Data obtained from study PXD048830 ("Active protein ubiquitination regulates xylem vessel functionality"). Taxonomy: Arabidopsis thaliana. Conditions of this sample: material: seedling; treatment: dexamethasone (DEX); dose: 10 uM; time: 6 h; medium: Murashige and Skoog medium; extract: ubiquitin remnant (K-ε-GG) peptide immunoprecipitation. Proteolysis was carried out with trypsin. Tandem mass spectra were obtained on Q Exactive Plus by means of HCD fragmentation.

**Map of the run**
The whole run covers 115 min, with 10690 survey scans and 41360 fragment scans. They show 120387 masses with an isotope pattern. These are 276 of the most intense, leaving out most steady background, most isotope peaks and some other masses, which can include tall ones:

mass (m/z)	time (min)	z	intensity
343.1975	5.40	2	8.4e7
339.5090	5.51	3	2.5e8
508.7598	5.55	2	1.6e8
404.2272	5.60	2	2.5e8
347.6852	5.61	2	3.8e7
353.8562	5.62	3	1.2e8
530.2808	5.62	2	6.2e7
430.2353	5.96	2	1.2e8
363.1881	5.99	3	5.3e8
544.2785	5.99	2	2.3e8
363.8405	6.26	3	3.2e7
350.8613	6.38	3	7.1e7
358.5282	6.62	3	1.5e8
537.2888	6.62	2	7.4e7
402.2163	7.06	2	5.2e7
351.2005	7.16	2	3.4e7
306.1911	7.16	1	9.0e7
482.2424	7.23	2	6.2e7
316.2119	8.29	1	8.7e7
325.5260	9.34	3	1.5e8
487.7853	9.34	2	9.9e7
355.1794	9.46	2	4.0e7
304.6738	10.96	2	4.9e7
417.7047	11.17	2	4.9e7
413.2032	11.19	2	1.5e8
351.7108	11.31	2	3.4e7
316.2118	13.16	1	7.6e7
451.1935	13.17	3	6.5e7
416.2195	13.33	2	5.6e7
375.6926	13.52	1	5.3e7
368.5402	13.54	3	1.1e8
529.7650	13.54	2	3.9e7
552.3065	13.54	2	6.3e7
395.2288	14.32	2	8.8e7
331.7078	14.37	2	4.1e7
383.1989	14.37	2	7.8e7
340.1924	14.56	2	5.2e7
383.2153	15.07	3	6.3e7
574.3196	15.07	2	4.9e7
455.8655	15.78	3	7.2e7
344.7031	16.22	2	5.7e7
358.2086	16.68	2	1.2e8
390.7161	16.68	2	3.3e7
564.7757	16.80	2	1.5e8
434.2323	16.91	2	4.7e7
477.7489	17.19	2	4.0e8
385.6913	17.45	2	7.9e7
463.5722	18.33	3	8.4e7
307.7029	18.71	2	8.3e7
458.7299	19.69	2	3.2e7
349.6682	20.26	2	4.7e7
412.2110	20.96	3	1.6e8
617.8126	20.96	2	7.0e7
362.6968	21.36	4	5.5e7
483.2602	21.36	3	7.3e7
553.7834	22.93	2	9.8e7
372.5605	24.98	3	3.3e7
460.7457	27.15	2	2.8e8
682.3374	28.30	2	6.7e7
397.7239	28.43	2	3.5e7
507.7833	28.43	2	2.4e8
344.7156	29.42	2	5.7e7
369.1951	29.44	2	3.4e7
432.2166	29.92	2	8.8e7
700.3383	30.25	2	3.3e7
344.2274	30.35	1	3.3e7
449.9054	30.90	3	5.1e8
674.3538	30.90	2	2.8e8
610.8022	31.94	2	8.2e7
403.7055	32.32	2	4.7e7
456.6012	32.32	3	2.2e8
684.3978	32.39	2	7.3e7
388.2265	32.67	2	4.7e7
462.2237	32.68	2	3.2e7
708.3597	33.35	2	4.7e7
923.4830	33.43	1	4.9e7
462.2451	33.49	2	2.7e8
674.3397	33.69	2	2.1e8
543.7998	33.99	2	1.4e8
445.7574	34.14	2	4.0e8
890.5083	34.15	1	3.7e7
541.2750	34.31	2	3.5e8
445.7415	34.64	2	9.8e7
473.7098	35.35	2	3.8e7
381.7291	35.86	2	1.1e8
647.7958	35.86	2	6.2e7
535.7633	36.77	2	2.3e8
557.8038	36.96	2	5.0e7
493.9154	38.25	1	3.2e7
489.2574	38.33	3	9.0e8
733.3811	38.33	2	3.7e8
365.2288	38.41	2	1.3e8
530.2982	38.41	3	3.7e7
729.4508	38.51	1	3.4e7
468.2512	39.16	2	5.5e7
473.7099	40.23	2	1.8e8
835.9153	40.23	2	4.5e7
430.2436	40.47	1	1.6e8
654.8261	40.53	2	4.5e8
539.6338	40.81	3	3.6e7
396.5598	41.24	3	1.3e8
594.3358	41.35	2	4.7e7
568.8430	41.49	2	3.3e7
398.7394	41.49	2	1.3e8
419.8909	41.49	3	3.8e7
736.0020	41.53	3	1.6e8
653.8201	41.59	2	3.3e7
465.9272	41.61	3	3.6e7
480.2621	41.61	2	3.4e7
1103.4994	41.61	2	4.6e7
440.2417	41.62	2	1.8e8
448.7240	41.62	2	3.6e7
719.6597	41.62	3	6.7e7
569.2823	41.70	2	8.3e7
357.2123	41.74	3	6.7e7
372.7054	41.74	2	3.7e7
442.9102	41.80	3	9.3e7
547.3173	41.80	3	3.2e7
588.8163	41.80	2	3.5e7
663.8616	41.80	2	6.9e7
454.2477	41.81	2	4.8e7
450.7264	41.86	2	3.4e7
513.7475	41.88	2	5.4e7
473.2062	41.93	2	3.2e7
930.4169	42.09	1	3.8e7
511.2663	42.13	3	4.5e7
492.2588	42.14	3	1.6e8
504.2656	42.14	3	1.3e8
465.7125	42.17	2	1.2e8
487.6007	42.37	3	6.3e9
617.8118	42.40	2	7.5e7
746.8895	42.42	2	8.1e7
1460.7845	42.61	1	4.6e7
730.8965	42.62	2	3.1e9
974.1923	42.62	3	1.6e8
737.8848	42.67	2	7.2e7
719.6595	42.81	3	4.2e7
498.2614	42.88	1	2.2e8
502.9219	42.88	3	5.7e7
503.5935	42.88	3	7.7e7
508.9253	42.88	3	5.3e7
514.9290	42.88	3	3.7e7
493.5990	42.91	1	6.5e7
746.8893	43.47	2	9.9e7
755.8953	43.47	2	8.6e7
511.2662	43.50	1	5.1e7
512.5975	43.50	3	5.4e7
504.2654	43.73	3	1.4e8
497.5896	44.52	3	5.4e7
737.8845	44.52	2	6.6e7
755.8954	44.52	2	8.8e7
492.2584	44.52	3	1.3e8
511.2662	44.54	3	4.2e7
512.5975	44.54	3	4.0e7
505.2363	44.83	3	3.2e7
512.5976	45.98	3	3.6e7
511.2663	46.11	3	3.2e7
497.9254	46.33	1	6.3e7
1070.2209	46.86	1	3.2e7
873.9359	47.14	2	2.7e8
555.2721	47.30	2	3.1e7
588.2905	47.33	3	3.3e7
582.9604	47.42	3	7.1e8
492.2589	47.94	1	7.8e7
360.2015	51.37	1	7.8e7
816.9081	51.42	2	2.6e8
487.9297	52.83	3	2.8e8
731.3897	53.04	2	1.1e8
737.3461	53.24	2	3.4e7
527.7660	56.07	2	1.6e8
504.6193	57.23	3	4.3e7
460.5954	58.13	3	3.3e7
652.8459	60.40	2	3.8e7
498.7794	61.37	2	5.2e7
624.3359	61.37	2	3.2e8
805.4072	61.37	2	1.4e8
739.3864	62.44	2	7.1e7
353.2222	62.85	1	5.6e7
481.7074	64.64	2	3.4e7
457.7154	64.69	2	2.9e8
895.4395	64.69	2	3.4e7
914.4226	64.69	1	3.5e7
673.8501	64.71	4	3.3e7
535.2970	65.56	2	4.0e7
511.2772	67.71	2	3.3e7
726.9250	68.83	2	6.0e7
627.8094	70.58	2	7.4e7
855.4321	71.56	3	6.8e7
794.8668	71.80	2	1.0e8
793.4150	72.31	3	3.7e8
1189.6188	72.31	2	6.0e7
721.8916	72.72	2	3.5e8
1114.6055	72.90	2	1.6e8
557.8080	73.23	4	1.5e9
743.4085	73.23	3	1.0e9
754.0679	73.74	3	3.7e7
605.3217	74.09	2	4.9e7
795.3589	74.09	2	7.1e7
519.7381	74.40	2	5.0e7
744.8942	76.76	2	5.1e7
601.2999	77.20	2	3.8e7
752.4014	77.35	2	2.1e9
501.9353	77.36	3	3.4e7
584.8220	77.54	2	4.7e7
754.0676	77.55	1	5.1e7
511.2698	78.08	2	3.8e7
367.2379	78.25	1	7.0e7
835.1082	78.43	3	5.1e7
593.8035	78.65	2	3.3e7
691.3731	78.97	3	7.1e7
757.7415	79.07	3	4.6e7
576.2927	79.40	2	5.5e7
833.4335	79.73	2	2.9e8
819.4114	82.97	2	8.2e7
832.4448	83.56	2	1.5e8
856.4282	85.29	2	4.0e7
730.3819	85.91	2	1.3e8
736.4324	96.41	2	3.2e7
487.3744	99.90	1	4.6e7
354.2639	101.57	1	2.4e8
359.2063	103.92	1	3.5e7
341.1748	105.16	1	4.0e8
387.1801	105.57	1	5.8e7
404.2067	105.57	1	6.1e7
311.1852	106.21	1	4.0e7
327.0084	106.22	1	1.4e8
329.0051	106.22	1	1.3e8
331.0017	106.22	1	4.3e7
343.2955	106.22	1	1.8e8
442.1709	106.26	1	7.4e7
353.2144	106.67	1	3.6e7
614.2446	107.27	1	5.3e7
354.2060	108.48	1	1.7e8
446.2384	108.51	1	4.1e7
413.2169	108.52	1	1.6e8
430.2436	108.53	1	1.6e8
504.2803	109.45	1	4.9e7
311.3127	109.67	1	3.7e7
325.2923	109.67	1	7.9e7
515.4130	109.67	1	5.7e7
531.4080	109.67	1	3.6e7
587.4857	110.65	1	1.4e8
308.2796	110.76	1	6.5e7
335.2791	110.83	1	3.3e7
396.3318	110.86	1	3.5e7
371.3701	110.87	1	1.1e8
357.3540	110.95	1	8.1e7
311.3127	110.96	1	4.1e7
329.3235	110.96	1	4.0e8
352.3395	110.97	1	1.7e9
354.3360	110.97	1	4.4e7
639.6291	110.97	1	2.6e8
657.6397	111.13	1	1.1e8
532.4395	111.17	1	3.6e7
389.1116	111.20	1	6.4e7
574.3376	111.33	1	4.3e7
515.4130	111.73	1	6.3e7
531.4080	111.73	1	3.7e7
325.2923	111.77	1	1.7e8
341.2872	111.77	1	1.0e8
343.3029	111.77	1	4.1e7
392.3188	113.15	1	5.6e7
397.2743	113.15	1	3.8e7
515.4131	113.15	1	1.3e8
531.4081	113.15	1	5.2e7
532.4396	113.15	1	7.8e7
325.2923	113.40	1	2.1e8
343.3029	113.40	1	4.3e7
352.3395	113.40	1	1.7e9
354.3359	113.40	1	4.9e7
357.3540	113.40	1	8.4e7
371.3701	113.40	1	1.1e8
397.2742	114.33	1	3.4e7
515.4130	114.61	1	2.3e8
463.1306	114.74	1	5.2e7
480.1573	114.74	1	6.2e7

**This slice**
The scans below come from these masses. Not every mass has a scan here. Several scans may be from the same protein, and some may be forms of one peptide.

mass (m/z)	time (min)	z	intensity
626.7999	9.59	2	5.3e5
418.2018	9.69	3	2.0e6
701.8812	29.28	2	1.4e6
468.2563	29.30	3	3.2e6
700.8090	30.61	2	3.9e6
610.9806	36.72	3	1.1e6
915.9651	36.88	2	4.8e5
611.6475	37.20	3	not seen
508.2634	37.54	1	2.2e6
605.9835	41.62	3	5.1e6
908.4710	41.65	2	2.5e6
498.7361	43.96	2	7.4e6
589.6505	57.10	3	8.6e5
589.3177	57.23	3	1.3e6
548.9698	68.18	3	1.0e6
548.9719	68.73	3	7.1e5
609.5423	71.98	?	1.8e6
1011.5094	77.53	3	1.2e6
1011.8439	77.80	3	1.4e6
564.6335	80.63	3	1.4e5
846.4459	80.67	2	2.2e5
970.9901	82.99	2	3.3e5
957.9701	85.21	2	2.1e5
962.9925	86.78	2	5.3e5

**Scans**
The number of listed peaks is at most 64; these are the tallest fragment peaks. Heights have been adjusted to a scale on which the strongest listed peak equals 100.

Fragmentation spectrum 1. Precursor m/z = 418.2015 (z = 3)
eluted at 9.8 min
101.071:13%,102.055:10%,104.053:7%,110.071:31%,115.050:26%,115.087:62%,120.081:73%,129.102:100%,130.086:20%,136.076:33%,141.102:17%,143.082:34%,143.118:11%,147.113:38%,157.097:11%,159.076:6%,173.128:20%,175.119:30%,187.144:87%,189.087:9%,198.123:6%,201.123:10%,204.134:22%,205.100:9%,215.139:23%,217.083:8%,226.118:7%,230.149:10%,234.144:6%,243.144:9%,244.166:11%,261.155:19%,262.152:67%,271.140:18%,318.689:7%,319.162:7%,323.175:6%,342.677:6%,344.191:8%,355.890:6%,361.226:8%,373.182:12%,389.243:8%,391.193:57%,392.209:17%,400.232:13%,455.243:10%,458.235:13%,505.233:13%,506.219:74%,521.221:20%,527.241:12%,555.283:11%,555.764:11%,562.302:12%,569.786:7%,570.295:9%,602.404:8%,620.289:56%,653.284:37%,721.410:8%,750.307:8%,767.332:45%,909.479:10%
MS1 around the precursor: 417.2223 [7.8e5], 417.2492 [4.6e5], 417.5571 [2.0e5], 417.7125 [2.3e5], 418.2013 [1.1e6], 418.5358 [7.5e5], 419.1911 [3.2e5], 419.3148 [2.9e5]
Sequence: AATK(gg)NFDESR
Confidence: 99%
Source protein: Receptor-like protein kinase FERONIA (FER, Q9SCZ4)
Fragment ions:
mz,ion
175.119,y1
262.152,y2
391.193,y3
506.219,y4
653.284,y5
767.332,y6
505.233,y7²⁺
555.764,y8²⁺
143.082,b2
373.182,y3-H2O
750.307,y6-NH3
226.118,b3-H2O
115.087,a2
458.235,internal TK(gg)N
102.055,imm E
120.081,imm F

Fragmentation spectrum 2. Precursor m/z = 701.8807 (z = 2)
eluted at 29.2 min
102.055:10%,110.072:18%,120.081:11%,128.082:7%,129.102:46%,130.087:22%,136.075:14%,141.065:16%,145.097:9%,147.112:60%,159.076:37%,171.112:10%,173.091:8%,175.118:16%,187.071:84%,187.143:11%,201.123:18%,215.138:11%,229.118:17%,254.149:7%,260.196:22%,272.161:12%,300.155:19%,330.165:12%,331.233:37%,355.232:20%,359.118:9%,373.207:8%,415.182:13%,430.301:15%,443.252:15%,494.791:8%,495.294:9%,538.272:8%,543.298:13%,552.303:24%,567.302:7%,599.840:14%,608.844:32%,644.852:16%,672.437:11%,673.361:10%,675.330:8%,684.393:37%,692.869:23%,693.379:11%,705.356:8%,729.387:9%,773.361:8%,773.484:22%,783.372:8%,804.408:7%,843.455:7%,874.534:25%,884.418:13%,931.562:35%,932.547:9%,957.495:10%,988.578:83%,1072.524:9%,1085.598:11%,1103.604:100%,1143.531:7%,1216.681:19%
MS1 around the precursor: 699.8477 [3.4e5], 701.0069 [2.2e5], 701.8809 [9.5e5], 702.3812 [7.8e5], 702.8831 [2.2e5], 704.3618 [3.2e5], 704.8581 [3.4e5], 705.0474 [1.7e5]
Sequence: GEIDGGTTK(gg)VAIK
Confidence: 99%
Source protein: Receptor-like protein kinase FERONIA (FER, Q9SCZ4)
Fragment ions:
mz,ion
147.112,y1
260.196,y2
331.233,y3
430.301,y4
672.437,y5
773.484,y6
874.534,y7
931.562,y8
988.578,y9
494.791,y9²⁺
1103.604,y10
552.303,y10²⁺
1216.681,y11
608.844,y11²⁺
673.361,y12²⁺
187.071,b2
300.155,b3
415.182,b4
1072.524,b10
129.102,y1-H2O
130.087,y1-NH3
1085.598,y10-H2O
543.298,y10-H2O²⁺
599.840,y11-H2O²⁺
159.076,a2
272.161,a3
692.869,precursor-H2O²⁺
171.112,internal VA
201.123,internal ID-CO
229.118,internal ID
102.055,imm E
495.294,y9²⁺ iso1

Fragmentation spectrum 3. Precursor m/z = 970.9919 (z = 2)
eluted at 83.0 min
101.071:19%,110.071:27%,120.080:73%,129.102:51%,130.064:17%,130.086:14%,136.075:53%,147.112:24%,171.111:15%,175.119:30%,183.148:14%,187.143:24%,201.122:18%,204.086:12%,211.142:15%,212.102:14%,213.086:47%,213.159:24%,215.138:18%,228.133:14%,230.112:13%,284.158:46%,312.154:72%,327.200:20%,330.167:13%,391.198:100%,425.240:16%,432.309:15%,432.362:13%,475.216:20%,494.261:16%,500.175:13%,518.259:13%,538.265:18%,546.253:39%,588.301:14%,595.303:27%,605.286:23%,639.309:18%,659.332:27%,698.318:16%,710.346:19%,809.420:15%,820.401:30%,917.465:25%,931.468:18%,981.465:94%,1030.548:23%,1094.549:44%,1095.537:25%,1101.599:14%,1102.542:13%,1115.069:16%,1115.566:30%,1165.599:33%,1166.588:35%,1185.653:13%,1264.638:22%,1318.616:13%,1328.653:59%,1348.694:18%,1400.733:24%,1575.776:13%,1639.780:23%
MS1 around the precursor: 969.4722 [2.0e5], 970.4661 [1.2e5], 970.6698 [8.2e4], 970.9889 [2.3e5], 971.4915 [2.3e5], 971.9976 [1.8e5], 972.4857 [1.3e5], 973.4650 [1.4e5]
Sequence: TSLPDVYAIGDVATFPM(ox)K
Confidence: 98%
Source protein: Monodehydroascorbate reductase 2 (MDAR2, Q93WJ8)
Fragment ions:
mz,ion
147.112,y1
391.198,y3
538.265,y4
639.309,y5
710.346,y6
809.420,y7
981.465,y9
1094.549,y10
1165.599,y11
1328.653,y12
1639.780,y15
820.401,y15²⁺
129.102,y1-H2O
130.086,y1-NH3
327.200,y3-CH4SO
917.465,y9-CH4SO
1030.548,y10-CH4SO
284.158,b3-H2O
595.303,b6-H2O
171.111,internal IG
183.148,internal LP-CO
201.122,internal SL
211.142,internal LP
213.086,internal PD
312.154,internal PDV
425.240,internal LPDV
475.216,internal PDVY
546.253,internal PDVYA
659.332,internal PDVYAI
120.080,imm F
136.075,imm Y

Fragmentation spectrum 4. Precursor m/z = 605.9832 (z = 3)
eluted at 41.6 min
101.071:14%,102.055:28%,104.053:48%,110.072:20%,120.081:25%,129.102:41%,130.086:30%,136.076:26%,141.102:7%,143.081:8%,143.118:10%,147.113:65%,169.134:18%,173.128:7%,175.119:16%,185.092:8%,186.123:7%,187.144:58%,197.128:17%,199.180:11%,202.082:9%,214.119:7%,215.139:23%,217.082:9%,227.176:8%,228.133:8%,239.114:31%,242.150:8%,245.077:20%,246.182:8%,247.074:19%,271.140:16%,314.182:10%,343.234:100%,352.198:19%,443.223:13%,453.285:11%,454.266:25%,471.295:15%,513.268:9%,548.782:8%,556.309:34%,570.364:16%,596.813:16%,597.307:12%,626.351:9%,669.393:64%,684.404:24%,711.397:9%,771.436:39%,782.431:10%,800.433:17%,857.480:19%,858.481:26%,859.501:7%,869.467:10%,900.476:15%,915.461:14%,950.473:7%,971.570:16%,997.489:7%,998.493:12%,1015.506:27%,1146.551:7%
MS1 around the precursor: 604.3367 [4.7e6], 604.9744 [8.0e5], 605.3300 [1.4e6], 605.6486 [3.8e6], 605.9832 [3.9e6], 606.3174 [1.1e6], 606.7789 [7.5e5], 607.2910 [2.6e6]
Sequence: AK(gg)EILMDESNVQPVK picked at isotope +1
Confidence: 99%
Source protein: Serine/threonine-protein phosphatase PP2A-3 catalytic subunit (PP2A3, Q07100) (or a close relative)
Fragment ions:
mz,ion
147.113,y1
246.182,y2
343.234,y3
471.295,y4
570.364,y5
684.404,y6
771.436,y7
900.476,y8
1015.506,y9
1146.551,y10
314.182,b2
443.223,b3
556.309,b4
669.393,b5
800.433,b6
915.461,b7
129.102,y1-H2O
130.086,y1-NH3
453.285,y4-H2O
454.266,y4-NH3
997.489,y9-H2O
169.134,internal PV-CO
186.123,internal NV-CO
197.128,internal PV
199.180,internal IL-CO
202.082,internal SN
214.119,internal NV
217.082,internal ES
227.176,internal IL
228.133,internal VQ
245.077,internal DE
247.074,internal MD
101.071,imm Q
102.055,imm E
104.053,imm M
998.493,y9-H2O iso1

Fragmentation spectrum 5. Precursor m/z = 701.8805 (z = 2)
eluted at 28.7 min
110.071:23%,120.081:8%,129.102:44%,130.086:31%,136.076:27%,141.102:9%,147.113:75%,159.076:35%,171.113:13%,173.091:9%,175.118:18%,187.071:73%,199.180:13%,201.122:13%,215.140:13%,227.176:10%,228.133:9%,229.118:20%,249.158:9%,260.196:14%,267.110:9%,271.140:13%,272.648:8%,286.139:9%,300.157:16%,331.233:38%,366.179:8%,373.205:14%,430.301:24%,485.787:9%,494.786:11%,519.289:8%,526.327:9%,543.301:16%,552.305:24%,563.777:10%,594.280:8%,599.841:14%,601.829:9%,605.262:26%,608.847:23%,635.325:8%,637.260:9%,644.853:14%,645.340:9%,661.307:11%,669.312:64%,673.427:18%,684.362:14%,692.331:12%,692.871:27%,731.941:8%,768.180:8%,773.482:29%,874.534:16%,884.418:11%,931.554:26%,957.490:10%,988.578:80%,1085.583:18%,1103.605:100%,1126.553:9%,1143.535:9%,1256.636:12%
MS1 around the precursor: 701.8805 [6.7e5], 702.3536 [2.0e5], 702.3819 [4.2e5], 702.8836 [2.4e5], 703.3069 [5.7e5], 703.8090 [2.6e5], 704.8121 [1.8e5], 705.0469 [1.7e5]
The same precursor as scan 2. The peaks in common include that scan's y6, y7, y8, y9, y9²⁺, y10, y10²⁺ and y11²⁺.
Sequence: GEIDGGTTK(gg)VAIK
Confidence: 99%
Source protein: Receptor-like protein kinase FERONIA (FER, Q9SCZ4)
Fragment ions:
mz,ion
147.113,y1
260.196,y2
331.233,y3
430.301,y4
773.482,y6
874.534,y7
931.554,y8
988.578,y9
494.786,y9²⁺
1103.605,y10
552.305,y10²⁺
608.847,y11²⁺
187.071,b2
300.157,b3
1256.636,b12
129.102,y1-H2O
130.086,y1-NH3
485.787,y9-H2O²⁺
1085.583,y10-H2O
543.301,y10-H2O²⁺
599.841,y11-H2O²⁺
563.777,b11-NH3²⁺
159.076,a2
692.871,precursor-H2O²⁺
171.113,internal VA
201.122,internal ID-CO
229.118,internal ID
286.139,internal IDG

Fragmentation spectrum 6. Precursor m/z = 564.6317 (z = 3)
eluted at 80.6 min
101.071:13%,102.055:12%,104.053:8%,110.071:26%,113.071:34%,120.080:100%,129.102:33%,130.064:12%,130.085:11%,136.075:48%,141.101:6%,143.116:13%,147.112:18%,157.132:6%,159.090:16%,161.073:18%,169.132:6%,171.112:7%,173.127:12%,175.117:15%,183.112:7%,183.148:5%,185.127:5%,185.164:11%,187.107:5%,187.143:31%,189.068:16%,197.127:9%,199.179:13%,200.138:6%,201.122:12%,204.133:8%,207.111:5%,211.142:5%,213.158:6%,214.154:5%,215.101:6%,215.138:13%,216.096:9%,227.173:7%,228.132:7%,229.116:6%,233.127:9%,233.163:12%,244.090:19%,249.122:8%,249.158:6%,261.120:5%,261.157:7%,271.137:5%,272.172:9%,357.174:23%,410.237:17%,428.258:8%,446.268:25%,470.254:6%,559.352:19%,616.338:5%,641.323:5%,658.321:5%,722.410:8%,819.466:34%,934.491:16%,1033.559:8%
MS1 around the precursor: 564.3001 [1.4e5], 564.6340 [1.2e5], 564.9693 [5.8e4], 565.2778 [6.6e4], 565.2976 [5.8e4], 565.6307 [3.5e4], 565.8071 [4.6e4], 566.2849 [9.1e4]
Sequence: GMLDQIVDPYLK(gg)GK picked at isotope +1
Confidence: 99%
Source protein: Receptor-like protein kinase FERONIA (FER, Q9SCZ4)
Fragment ions:
mz,ion
147.112,y1
204.133,y2
446.268,y3
559.352,y4
722.410,y5
819.466,y6
410.237,y6²⁺
934.491,y7
1033.559,y8
189.068,b2
658.321,b6
129.102,y1-H2O
130.085,y1-NH3
187.107,y2-NH3
428.258,y3-H2O
161.073,a2
357.174,internal LDQ
616.338,internal PYLK(gg)
101.071,imm Q
104.053,imm M
136.075,imm Y

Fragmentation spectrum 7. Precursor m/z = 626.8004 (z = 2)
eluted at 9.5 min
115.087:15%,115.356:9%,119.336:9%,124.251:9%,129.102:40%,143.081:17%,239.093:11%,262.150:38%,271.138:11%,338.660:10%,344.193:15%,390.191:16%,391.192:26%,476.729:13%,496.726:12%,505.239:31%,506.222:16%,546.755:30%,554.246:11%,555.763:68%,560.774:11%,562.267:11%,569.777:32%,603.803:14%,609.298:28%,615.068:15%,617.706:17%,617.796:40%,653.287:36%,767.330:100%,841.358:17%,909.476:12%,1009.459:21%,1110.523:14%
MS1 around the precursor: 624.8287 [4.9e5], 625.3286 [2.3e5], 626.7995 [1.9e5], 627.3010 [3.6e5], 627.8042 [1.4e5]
Same neutral mass as scan 1, at another charge and at about the same time. Recurring here: that scan's b2, y2, y3, y4, y5, y6, y7²⁺ and y8²⁺.
Sequence: AATK(gg)NFDESR
Confidence: 99%
Source protein: Receptor-like protein kinase FERONIA (FER, Q9SCZ4)
Fragment ions:
mz,ion
262.150,y2
391.192,y3
506.222,y4
653.287,y5
767.330,y6
1009.459,y7
505.239,y7²⁺
1110.523,y8
555.763,y8²⁺
143.081,b2
496.726,y7-NH3²⁺
546.755,y8-H2O²⁺
115.087,a2
617.796,precursor-H2O²⁺
344.193,internal TK(gg)

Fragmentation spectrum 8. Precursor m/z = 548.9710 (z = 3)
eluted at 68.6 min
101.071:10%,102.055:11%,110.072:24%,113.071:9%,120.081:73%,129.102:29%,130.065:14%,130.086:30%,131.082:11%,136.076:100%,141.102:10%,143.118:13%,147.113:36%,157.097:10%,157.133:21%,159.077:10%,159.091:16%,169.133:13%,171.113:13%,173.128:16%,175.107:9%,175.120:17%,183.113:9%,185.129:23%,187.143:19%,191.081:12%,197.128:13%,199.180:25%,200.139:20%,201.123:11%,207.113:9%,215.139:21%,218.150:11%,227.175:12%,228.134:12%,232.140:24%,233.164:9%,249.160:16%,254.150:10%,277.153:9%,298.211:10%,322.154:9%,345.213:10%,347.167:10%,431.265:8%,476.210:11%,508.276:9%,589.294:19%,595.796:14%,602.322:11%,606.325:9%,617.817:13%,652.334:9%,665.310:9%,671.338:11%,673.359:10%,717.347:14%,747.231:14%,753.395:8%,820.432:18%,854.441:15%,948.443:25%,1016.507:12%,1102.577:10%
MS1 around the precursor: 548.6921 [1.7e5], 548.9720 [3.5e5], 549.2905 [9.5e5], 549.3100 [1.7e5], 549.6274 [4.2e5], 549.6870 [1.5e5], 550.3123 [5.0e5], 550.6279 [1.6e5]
Sequence: TTNILLDEK(gg)WVAK
Confidence: 90%
Source protein: Receptor-like protein kinase FERONIA (FER, Q9SCZ4)
Fragment ions:
mz,ion
147.113,y1
218.150,y2
1102.577,y8
129.102,y1-H2O
130.086,y1-NH3
200.139,y2-H2O
201.123,y2-NH3
175.107,a2
102.055,imm E
159.091,imm W

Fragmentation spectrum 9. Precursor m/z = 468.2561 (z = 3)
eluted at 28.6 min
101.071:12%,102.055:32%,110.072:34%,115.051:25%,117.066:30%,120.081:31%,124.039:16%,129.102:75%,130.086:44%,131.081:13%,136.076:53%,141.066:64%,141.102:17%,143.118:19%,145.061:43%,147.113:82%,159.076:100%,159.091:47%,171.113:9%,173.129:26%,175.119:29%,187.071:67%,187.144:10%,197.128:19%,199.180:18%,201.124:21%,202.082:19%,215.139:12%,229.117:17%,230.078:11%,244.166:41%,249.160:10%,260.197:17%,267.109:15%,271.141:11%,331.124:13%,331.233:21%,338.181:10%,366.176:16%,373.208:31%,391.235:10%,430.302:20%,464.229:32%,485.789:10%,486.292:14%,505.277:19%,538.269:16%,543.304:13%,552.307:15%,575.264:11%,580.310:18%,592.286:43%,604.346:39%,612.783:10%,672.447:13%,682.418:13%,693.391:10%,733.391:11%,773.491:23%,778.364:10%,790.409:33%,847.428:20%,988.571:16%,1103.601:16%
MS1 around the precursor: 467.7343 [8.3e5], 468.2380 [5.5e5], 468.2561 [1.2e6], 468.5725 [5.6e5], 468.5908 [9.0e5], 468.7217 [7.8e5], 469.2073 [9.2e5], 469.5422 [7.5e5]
The same neutral mass as scan 5, in a different charge state and at about the same time. Recurring here: scan 5's y1, y2, y3, y4, y6, y9, y10 and y10²⁺.
Sequence: GEIDGGTTK(gg)VAIK
Confidence: 99%
Source protein: Receptor-like protein kinase FERONIA (FER, Q9SCZ4)
Fragment ions:
mz,ion
147.113,y1
260.197,y2
331.233,y3
430.302,y4
672.447,y5
773.491,y6
988.571,y9
1103.601,y10
552.307,y10²⁺
187.071,b2
129.102,y1-H2O
130.086,y1-NH3
485.789,y9-H2O²⁺
543.304,y10-H2O²⁺
159.076,a2
230.078,internal DGG
102.055,imm E
Further peaks fit a co-eluting peptide: SGGEVNFPK/2 at m/z 467.73, with b2 145.061, b3 202.082, y2 244.166, b4 331.124, y3 391.235, y4 505.277, y5 604.346, y6 733.391, y7 790.409, y8 847.428

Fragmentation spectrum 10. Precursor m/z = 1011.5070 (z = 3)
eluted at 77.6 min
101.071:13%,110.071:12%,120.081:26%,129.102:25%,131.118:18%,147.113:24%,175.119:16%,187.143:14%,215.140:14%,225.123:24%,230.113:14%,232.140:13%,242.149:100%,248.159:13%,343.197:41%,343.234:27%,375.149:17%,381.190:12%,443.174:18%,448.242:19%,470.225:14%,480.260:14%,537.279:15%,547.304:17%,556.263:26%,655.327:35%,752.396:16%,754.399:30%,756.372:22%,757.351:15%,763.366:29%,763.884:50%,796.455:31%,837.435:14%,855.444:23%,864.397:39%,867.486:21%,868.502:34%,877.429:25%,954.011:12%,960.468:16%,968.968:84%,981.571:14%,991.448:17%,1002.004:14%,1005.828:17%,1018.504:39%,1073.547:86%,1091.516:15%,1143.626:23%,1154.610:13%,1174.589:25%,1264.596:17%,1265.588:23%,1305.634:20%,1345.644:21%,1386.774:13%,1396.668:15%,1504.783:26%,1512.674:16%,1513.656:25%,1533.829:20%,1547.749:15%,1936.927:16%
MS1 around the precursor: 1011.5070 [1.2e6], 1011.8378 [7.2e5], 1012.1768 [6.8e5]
Sequence: IQTPTDEIVVPYEK(gg)MTPVSQDVAETK
Confidence: 99%
Source protein: UTP--glucose-1-phosphate uridylyltransferase 2 (UGP2, Q9M9P3)
Fragment ions:
mz,ion
147.113,y1
248.159,y2
448.242,y4
547.304,y5
877.429,y8
1073.547,y10
537.279,y10²⁺
1174.589,y11
1305.634,y12
1547.749,y13
1936.927,y16
968.968,y16²⁺
1018.504,y17²⁺
1345.644,y23²⁺
242.149,b2
343.197,b3
129.102,y1-H2O
960.468,y16-NH3²⁺
225.123,b2-NH3
855.444,b14-H2O²⁺
1005.828,precursor-NH3³⁺
230.113,internal QT
443.174,internal PTDE
556.263,internal PTDEI
655.327,internal PTDEIV
864.397,internal PYEK(gg)MT
101.071,imm Q

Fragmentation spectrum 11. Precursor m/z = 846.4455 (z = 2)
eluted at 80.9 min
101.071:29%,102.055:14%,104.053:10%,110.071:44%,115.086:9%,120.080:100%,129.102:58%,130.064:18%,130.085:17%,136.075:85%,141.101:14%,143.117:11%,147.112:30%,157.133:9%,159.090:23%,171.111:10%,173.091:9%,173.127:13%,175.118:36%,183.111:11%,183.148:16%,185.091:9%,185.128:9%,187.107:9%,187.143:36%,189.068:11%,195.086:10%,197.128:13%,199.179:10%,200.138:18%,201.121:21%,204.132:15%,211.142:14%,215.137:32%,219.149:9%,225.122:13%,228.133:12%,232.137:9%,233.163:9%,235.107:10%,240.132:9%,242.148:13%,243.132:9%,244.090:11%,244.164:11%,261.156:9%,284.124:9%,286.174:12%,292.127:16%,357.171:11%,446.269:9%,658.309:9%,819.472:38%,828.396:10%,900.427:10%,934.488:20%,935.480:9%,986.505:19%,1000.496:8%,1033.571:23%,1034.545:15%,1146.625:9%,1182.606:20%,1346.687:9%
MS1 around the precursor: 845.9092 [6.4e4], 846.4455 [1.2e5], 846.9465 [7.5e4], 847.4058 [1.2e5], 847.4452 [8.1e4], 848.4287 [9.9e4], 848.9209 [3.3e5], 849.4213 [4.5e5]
Sequence: GMLDQIVDPYLK(gg)GK picked at isotope +1
Confidence: 99%
Source protein: Receptor-like protein kinase FERONIA (FER, Q9SCZ4)
Fragment ions:
mz,ion
147.112,y1
204.132,y2
446.269,y3
819.472,y6
934.488,y7
1033.571,y8
189.068,b2
658.309,b6
129.102,y1-H2O
130.085,y1-NH3
187.107,y2-NH3
101.071,imm Q
104.053,imm M
136.075,imm Y

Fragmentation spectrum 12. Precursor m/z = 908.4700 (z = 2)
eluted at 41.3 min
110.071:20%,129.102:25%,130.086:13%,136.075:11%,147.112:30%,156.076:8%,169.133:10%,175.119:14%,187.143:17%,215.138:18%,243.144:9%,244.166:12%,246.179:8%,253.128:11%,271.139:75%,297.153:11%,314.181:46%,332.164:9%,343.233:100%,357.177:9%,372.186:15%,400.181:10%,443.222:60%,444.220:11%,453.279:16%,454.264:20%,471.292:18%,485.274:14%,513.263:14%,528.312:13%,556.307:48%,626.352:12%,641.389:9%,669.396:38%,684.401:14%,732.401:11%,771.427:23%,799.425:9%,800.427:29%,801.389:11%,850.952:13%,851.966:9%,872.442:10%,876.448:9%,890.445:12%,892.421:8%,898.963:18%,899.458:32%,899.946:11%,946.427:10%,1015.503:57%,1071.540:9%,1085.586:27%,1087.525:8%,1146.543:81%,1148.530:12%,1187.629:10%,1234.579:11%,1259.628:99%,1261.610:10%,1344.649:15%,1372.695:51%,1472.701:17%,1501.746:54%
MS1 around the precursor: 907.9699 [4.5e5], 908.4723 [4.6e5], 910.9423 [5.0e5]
Sequence: AK(gg)EILMDESNVQPVK picked at isotope +1
Confidence: 99%
Source protein: Serine/threonine-protein phosphatase PP2A-3 catalytic subunit (PP2A3, Q07100) (or a close relative)
Fragment ions:
mz,ion
147.112,y1
246.179,y2
343.233,y3
471.292,y4
684.401,y6
771.427,y7
1015.503,y9
1146.543,y10
1259.628,y11
1501.746,y13
872.442,y14²⁺
314.181,b2
443.222,b3
556.307,b4
669.396,b5
800.427,b6
1344.649,b11
1472.701,b12
129.102,y1-H2O
130.086,y1-NH3
453.279,y4-H2O
454.264,y4-NH3
297.153,b2-NH3
528.312,a4
898.963,precursor-H2O²⁺
899.458,precursor-NH3²⁺
372.186,internal K(gg)E
485.274,internal K(gg)EI

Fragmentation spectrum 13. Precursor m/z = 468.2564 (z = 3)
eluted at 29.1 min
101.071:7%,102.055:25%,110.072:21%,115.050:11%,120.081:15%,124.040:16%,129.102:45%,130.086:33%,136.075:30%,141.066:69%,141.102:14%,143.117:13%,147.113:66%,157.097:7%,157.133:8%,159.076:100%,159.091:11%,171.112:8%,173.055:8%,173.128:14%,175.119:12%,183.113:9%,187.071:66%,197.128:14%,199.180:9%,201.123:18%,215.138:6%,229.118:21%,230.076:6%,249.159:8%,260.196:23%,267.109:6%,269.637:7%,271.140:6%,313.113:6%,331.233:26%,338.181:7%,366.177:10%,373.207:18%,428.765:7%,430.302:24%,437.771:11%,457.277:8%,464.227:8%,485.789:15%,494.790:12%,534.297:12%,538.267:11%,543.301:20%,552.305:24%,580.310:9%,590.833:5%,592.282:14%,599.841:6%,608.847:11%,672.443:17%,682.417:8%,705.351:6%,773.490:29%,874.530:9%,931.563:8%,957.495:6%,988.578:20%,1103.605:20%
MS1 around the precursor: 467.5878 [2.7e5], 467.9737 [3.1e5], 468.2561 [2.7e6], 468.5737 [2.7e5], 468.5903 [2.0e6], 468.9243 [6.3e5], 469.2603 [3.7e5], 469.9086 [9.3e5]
Same neutral mass as scan 2, in a different charge state and at about the same time. Recurring here: that scan's y6, y7, y8, y9, y9²⁺, y10, y10²⁺ and y11²⁺.
Sequence: GEIDGGTTK(gg)VAIK
Confidence: 99%
Source protein: Receptor-like protein kinase FERONIA (FER, Q9SCZ4)
Fragment ions:
mz,ion
147.113,y1
260.196,y2
331.233,y3
430.302,y4
672.443,y5
773.490,y6
874.530,y7
437.771,y7²⁺
931.563,y8
988.578,y9
494.790,y9²⁺
1103.605,y10
552.305,y10²⁺
608.847,y11²⁺
187.071,b2
129.102,y1-H2O
130.086,y1-NH3
428.765,y7-H2O²⁺
457.277,y8-H2O²⁺
485.789,y9-H2O²⁺
543.301,y10-H2O²⁺
599.841,y11-H2O²⁺
159.076,a2
115.050,internal GG
143.117,internal VA-CO
171.112,internal VA
173.055,internal DG
201.123,internal ID-CO
229.118,internal ID
230.076,internal DGG
102.055,imm E

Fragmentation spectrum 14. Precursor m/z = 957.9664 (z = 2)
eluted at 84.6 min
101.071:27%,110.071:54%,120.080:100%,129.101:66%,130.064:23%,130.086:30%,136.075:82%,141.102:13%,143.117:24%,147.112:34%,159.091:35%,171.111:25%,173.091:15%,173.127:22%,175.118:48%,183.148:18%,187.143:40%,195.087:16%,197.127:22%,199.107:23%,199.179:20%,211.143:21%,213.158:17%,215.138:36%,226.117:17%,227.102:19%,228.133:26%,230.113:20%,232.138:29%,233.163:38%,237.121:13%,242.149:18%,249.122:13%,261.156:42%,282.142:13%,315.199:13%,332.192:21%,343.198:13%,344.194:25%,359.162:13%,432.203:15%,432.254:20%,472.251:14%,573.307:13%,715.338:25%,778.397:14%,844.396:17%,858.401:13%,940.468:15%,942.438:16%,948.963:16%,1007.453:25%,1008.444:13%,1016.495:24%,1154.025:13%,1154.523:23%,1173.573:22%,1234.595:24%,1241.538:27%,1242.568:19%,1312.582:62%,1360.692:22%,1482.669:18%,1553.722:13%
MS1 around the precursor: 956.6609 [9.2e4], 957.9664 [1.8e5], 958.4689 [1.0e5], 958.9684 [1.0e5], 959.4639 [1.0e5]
Sequence: LFTAGIASFYEGYYANK
Confidence: 99%
Source protein: Monodehydroascorbate reductase 2 (MDAR2, Q93WJ8)
Fragment ions:
mz,ion
147.112,y1
332.192,y3
715.338,y6
844.396,y7
1007.453,y8
1154.523,y9
1241.538,y10
1312.582,y11
1482.669,y13
1553.722,y14
261.156,b2
129.101,y1-H2O
130.086,y1-NH3
344.194,b3-H2O
472.251,b5-H2O
233.163,a2
948.963,precursor-H2O²⁺
230.113,internal TAG
242.149,internal AGI
343.198,internal TAGI
120.080,imm F
136.075,imm Y

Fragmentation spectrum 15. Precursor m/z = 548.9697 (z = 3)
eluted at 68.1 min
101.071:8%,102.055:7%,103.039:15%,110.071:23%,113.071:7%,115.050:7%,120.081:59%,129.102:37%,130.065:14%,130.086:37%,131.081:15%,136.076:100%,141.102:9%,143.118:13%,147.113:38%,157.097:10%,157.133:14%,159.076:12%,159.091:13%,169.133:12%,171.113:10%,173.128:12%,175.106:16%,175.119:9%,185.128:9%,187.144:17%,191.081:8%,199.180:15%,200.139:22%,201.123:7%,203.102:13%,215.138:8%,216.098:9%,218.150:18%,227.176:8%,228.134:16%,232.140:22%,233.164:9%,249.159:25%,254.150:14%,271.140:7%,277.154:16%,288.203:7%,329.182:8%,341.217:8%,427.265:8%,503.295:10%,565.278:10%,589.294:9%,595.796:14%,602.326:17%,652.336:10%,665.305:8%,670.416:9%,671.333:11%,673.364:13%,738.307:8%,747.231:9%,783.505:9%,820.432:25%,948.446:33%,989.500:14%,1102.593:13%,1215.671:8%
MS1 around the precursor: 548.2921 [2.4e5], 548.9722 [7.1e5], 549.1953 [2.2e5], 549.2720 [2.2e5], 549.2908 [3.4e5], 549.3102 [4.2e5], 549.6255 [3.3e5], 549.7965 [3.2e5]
The same precursor as scan 8. Shared peaks include scan 8's y1, y2 and y8.
Sequence: TTNILLDEK(gg)WVAK
Confidence: 99%
Source protein: Receptor-like protein kinase FERONIA (FER, Q9SCZ4)
Fragment ions:
mz,ion
147.113,y1
218.150,y2
503.295,y4
989.500,y7
1102.593,y8
1215.671,y9
203.102,b2
129.102,y1-H2O
130.086,y1-NH3
200.139,y2-H2O
201.123,y2-NH3
175.106,a2
102.055,imm E
159.091,imm W

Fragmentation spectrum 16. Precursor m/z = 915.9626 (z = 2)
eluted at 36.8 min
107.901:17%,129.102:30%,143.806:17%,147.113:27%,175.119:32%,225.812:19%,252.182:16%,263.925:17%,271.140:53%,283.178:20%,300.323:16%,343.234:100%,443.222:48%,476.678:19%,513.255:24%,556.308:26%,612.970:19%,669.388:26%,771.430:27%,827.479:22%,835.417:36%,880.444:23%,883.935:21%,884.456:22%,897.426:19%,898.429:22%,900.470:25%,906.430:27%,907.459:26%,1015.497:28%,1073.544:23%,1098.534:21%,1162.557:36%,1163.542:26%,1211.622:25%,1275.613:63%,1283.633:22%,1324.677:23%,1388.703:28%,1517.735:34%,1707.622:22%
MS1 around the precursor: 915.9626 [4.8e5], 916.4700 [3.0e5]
Sequence: AK(gg)EILM(ox)DESNVQPVK
Confidence: 99%
Source protein: Serine/threonine-protein phosphatase PP2A-3 catalytic subunit (PP2A3, Q07100) (or a close relative)
Fragment ions:
mz,ion
147.113,y1
343.234,y3
771.430,y7
900.470,y8
1015.497,y9
1275.613,y11
1388.703,y12
1517.735,y13
880.444,y14²⁺
443.222,b3
556.308,b4
669.388,b5
129.102,y1-H2O
1098.534,y10-CH4SO
1211.622,y11-CH4SO
907.459,precursor-NH3²⁺

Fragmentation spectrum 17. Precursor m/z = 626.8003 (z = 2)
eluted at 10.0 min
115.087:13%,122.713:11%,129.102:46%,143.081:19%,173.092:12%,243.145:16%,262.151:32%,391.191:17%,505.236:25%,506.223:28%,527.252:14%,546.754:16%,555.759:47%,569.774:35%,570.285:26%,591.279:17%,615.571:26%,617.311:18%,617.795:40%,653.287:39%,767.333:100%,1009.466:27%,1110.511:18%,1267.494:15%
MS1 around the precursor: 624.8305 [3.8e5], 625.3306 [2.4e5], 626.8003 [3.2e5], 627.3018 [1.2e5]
The same precursor as scan 7. The peaks in common include scan 7's y3, y4, y5, y6, y7, y7²⁺, y8 and y8²⁺.
Sequence: AATK(gg)NFDESR
Confidence: 99%
Source protein: Receptor-like protein kinase FERONIA (FER, Q9SCZ4)
Fragment ions:
mz,ion
262.151,y2
391.191,y3
506.223,y4
653.287,y5
767.333,y6
1009.466,y7
505.236,y7²⁺
1110.511,y8
555.759,y8²⁺
591.279,y9²⁺
143.081,b2
546.754,y8-H2O²⁺
115.087,a2
617.795,precursor-H2O²⁺
173.092,internal AT

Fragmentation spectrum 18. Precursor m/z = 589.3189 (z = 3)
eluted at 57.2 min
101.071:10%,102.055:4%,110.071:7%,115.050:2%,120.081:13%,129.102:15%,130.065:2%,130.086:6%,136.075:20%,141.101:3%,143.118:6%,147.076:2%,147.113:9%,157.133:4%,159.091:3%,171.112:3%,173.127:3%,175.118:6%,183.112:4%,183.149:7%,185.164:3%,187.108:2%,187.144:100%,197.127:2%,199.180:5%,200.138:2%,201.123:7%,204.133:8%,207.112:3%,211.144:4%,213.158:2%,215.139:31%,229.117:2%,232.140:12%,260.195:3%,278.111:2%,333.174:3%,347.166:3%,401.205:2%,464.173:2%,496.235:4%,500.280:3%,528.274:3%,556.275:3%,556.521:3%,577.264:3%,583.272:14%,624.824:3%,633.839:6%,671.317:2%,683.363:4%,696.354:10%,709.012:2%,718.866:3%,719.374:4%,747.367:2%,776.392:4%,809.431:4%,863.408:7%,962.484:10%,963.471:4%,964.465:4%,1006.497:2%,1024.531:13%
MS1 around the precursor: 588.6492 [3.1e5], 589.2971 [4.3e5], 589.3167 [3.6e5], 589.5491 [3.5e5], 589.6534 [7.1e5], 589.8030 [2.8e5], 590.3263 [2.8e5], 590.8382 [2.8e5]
Sequence: TLADVK(gg)GGTLISYEGK
Confidence: 99%
Source protein: UTP--glucose-1-phosphate uridylyltransferase 2 (UGP2, Q9M9P3) (or a close relative)
Fragment ions:
mz,ion
147.113,y1
204.133,y2
333.174,y3
496.235,y4
583.272,y5
696.354,y6
809.431,y7
1024.531,y10
633.839,y11²⁺
683.363,y12²⁺
776.392,y14²⁺
215.139,b2
401.205,b4
500.280,b5
129.102,y1-H2O
130.086,y1-NH3
187.108,y2-NH3
624.824,y11-H2O²⁺
197.127,b2-H2O
187.144,a2
115.050,internal GG
173.127,internal IS-CO
183.112,internal IS-H2O
201.123,internal IS
528.274,internal ADVK(gg)
102.055,imm E
136.075,imm Y

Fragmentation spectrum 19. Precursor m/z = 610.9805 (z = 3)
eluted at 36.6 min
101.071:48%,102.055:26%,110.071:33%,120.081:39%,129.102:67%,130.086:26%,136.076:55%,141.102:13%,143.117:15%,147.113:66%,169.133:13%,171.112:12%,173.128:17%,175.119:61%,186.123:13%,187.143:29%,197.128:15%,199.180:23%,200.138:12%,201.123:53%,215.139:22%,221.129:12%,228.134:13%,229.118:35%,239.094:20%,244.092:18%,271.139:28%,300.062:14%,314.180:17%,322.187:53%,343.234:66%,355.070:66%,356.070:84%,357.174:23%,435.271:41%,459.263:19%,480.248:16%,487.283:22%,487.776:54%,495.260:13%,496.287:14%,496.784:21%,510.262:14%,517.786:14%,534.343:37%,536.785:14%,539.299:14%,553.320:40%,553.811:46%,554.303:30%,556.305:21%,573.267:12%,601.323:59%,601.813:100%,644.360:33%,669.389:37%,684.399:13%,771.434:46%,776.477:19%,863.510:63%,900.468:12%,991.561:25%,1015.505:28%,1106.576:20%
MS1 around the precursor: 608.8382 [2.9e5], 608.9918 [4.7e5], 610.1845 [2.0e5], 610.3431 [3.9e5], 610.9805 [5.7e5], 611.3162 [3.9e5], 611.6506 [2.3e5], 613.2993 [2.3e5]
The same neutral mass as scan 16, in a different charge state and at about the same time. The peaks in common include that scan's b4, b5, y1, y3, y7, y8 and y9.
Sequence: AK(gg)EILM(ox)DESNVQPVK
Confidence: 99%
Source protein: Serine/threonine-protein phosphatase PP2A-3 catalytic subunit (PP2A3, Q07100) (or a close relative)
Fragment ions:
mz,ion
147.113,y1
343.234,y3
684.399,y6
771.434,y7
900.468,y8
1015.505,y9
314.180,b2
556.305,b4
669.389,b5
129.102,y1-H2O
130.086,y1-NH3
573.267,y10-NH3²⁺
101.071,imm Q
102.055,imm E

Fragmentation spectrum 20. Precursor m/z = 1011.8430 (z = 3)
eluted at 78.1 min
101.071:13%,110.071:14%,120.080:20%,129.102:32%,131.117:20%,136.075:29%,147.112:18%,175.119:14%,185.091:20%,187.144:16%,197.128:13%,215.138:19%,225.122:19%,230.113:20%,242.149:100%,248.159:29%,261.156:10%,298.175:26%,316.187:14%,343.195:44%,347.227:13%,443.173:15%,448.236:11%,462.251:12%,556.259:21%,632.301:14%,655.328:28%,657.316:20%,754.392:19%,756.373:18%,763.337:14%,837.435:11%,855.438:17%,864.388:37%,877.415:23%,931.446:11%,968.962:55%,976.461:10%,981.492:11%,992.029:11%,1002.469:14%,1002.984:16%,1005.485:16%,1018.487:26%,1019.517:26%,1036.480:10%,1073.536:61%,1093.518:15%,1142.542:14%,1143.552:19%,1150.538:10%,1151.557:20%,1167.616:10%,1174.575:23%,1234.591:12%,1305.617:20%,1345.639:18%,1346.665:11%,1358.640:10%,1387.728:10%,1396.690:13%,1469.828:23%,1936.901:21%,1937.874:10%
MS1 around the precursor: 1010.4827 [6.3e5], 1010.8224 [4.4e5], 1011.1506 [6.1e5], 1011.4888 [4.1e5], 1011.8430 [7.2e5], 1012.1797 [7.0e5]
Sequence: IQTPTDEIVVPYEK(gg)MTPVSQDVAETK picked at isotope +1
Confidence: 90%
Source protein: UTP--glucose-1-phosphate uridylyltransferase 2 (UGP2, Q9M9P3)
Fragment ions:
mz,ion
147.112,y1
248.159,y2
448.236,y4
877.415,y8
1073.536,y10
1174.575,y11
1305.617,y12
1936.901,y16
968.962,y16²⁺
1018.487,y17²⁺
1345.639,y23²⁺
242.149,b2
343.195,b3
129.102,y1-H2O
225.122,b2-NH3
855.438,b14-H2O²⁺
1234.591,b21-H2O²⁺
1005.485,precursor-H2O³⁺
197.128,internal VP
230.113,internal QT
298.175,internal TPV
443.173,internal PTDE
556.259,internal PTDEI
632.301,internal PYEK(gg)
655.328,internal PTDEIV
763.337,internal PYEK(gg)M
864.388,internal PYEK(gg)MT
101.071,imm Q
136.075,imm Y

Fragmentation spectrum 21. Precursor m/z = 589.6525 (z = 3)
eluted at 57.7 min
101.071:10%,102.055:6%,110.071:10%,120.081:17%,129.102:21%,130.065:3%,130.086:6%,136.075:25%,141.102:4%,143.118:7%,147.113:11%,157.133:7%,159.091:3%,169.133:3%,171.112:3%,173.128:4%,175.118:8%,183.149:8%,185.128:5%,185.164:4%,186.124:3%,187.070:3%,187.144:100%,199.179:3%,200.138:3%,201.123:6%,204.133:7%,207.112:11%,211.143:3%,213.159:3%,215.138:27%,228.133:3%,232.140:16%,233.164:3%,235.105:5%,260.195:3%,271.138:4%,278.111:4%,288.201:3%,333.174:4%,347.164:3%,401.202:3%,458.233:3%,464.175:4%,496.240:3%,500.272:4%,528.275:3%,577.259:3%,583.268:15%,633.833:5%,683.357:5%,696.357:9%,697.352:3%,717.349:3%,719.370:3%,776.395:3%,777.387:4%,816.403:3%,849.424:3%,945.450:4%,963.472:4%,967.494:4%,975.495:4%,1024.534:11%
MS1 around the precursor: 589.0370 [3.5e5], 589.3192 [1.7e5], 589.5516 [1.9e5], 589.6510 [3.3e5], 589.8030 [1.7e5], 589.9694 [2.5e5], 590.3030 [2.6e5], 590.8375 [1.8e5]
Sequence: TLADVK(gg)GGTLISYEGK picked at isotope +1
Confidence: 99%
Source protein: UTP--glucose-1-phosphate uridylyltransferase 2 (UGP2, Q9M9P3) (or a close relative)
Fragment ions:
mz,ion
147.113,y1
204.133,y2
333.174,y3
496.240,y4
583.268,y5
696.357,y6
967.494,y9
1024.534,y10
633.833,y11²⁺
776.395,y14²⁺
215.138,b2
401.202,b4
500.272,b5
129.102,y1-H2O
130.086,y1-NH3
186.124,y2-H2O
187.144,a2
157.133,internal LA-CO
173.128,internal IS-CO
185.128,internal LA
187.070,internal AD
201.123,internal IS
458.233,internal K(gg)GGT
528.275,internal ADVK(gg)
102.055,imm E
136.075,imm Y

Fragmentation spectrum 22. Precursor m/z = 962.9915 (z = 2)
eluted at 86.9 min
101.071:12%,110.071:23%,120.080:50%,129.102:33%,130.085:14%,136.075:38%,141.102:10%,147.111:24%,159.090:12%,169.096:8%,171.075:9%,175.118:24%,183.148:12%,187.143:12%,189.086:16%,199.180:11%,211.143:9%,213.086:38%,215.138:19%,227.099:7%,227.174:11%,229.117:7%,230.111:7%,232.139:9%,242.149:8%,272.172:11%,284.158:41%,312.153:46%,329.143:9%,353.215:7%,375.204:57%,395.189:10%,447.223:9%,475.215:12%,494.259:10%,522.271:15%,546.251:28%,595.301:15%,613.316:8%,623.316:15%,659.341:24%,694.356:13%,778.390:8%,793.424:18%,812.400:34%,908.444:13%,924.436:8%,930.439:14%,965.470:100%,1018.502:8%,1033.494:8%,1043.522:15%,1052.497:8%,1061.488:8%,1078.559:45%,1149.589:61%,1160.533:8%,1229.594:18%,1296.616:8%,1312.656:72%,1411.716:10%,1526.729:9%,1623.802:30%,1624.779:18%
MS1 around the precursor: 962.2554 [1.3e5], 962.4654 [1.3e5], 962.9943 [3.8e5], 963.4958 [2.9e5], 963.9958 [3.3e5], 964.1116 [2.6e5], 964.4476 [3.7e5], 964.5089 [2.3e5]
Against scan 3, this peptide measures about 16.00 Da lighter. Shared peaks include that scan's y1. Moved by the same mass: that scan's y3 to 375.204, y4 to 522.271, y5 to 623.316, y6 to 694.356, y7 to 793.424.
Sequence: TSLPDVYAIGDVATFPMK
Confidence: 99%
Source protein: Monodehydroascorbate reductase 2 (MDAR2, Q93WJ8)
Fragment ions:
mz,ion
147.111,y1
375.204,y3
522.271,y4
623.316,y5
694.356,y6
793.424,y7
908.444,y8
965.470,y9
1078.559,y10
1149.589,y11
1312.656,y12
1411.716,y13
1526.729,y14
1623.802,y15
812.400,y15²⁺
189.086,b2
613.316,b6
129.102,y1-H2O
130.085,y1-NH3
171.075,b2-H2O
284.158,b3-H2O
595.301,b6-H2O
183.148,internal LP-CO
211.143,internal LP
213.086,internal PD
242.149,internal AIG
312.153,internal PDV
475.215,internal PDVY
546.251,internal PDVYA
120.080,imm F
136.075,imm Y

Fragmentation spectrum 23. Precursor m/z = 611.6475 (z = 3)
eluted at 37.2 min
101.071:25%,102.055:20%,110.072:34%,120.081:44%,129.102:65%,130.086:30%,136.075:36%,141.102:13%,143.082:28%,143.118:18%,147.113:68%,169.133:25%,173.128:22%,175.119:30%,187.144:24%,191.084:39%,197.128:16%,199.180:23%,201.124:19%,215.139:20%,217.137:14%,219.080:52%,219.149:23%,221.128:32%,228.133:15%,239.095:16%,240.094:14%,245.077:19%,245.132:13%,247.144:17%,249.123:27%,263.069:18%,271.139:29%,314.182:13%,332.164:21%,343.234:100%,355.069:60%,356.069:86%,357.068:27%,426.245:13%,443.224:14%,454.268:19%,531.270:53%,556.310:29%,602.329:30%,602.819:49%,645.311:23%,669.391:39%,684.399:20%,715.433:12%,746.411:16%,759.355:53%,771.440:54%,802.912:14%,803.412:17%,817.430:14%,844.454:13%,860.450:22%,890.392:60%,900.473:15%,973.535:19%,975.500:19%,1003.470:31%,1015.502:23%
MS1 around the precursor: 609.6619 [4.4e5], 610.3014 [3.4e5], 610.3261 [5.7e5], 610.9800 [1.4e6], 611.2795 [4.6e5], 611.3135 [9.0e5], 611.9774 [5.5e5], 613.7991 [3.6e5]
Sequence: AK(gg)EILM(ox)DESNVQPVK picked at isotope +2
Confidence: 99%
Source protein: Serine/threonine-protein phosphatase PP2A-3 catalytic subunit (PP2A3, Q07100) (or a close relative)
Fragment ions:
mz,ion
147.113,y1
343.234,y3
684.399,y6
771.440,y7
900.473,y8
1015.502,y9
314.182,b2
443.224,b3
556.310,b4
669.391,b5
129.102,y1-H2O
130.086,y1-NH3
454.268,y4-NH3
101.071,imm Q
102.055,imm E

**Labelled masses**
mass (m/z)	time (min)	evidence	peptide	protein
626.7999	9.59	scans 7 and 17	AATK(gg)NFDESR	FER
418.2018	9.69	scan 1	AATK(gg)NFDESR	FER
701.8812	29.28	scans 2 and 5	GEIDGGTTK(gg)VAIK	FER
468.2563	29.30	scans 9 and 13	GEIDGGTTK(gg)VAIK	FER
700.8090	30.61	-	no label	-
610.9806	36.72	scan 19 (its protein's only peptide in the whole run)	AK(gg)EILM(ox)DESNVQPVK	PP2A3 (or a close relative) (rests on one peptide)
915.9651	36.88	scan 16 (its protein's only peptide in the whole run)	AK(gg)EILM(ox)DESNVQPVK	PP2A3 (or a close relative) (rests on one peptide)
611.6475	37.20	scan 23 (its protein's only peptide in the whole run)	AK(gg)EILM(ox)DESNVQPVK picked at isotope +2	PP2A3 (or a close relative) (rests on one peptide)
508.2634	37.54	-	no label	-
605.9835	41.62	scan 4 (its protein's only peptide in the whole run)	AK(gg)EILMDESNVQPVK picked at isotope +1	PP2A3 (or a close relative) (rests on one peptide)
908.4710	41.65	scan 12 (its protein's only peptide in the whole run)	AK(gg)EILMDESNVQPVK picked at isotope +1	PP2A3 (or a close relative) (rests on one peptide)
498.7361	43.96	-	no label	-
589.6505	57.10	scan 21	TLADVK(gg)GGTLISYEGK picked at isotope +1	UGP2 (or a close relative)
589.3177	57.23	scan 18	TLADVK(gg)GGTLISYEGK	UGP2 (or a close relative)
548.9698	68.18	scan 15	TTNILLDEK(gg)WVAK	FER
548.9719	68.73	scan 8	TTNILLDEK(gg)WVAK	FER
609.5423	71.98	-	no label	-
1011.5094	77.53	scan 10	IQTPTDEIVVPYEK(gg)MTPVSQDVAETK	UGP2
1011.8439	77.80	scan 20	IQTPTDEIVVPYEK(gg)MTPVSQDVAETK picked at isotope +1	UGP2
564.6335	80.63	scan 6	GMLDQIVDPYLK(gg)GK picked at isotope +1	FER
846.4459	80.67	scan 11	GMLDQIVDPYLK(gg)GK picked at isotope +1	FER
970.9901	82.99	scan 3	TSLPDVYAIGDVATFPM(ox)K	MDAR2
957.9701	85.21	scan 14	LFTAGIASFYEGYYANK	MDAR2
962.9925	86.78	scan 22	TSLPDVYAIGDVATFPMK	MDAR2

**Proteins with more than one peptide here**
- Scans 1, 2, 5, 6, 7, 8, 9, 11, 13, 15 and 17: 4 peptides of Receptor-like protein kinase FERONIA (FER, Q9SCZ4). These scans cover residues 531-540, 553-565, 664-676 and 760-773 of its 895 residues.
- Scans 3, 14 and 22: 2 peptides of Monodehydroascorbate reductase 2 (MDAR2, Q93WJ8). These scans cover residues 203-219 and 288-305 of its 435 residues.
- Scans 10, 18, 20 and 21: 2 peptides of UTP--glucose-1-phosphate uridylyltransferase 2 (UGP2, Q9M9P3). These scans cover residues 49-74 and 251-266 of its 469 residues. 1 of the peptides could also come from a close relative.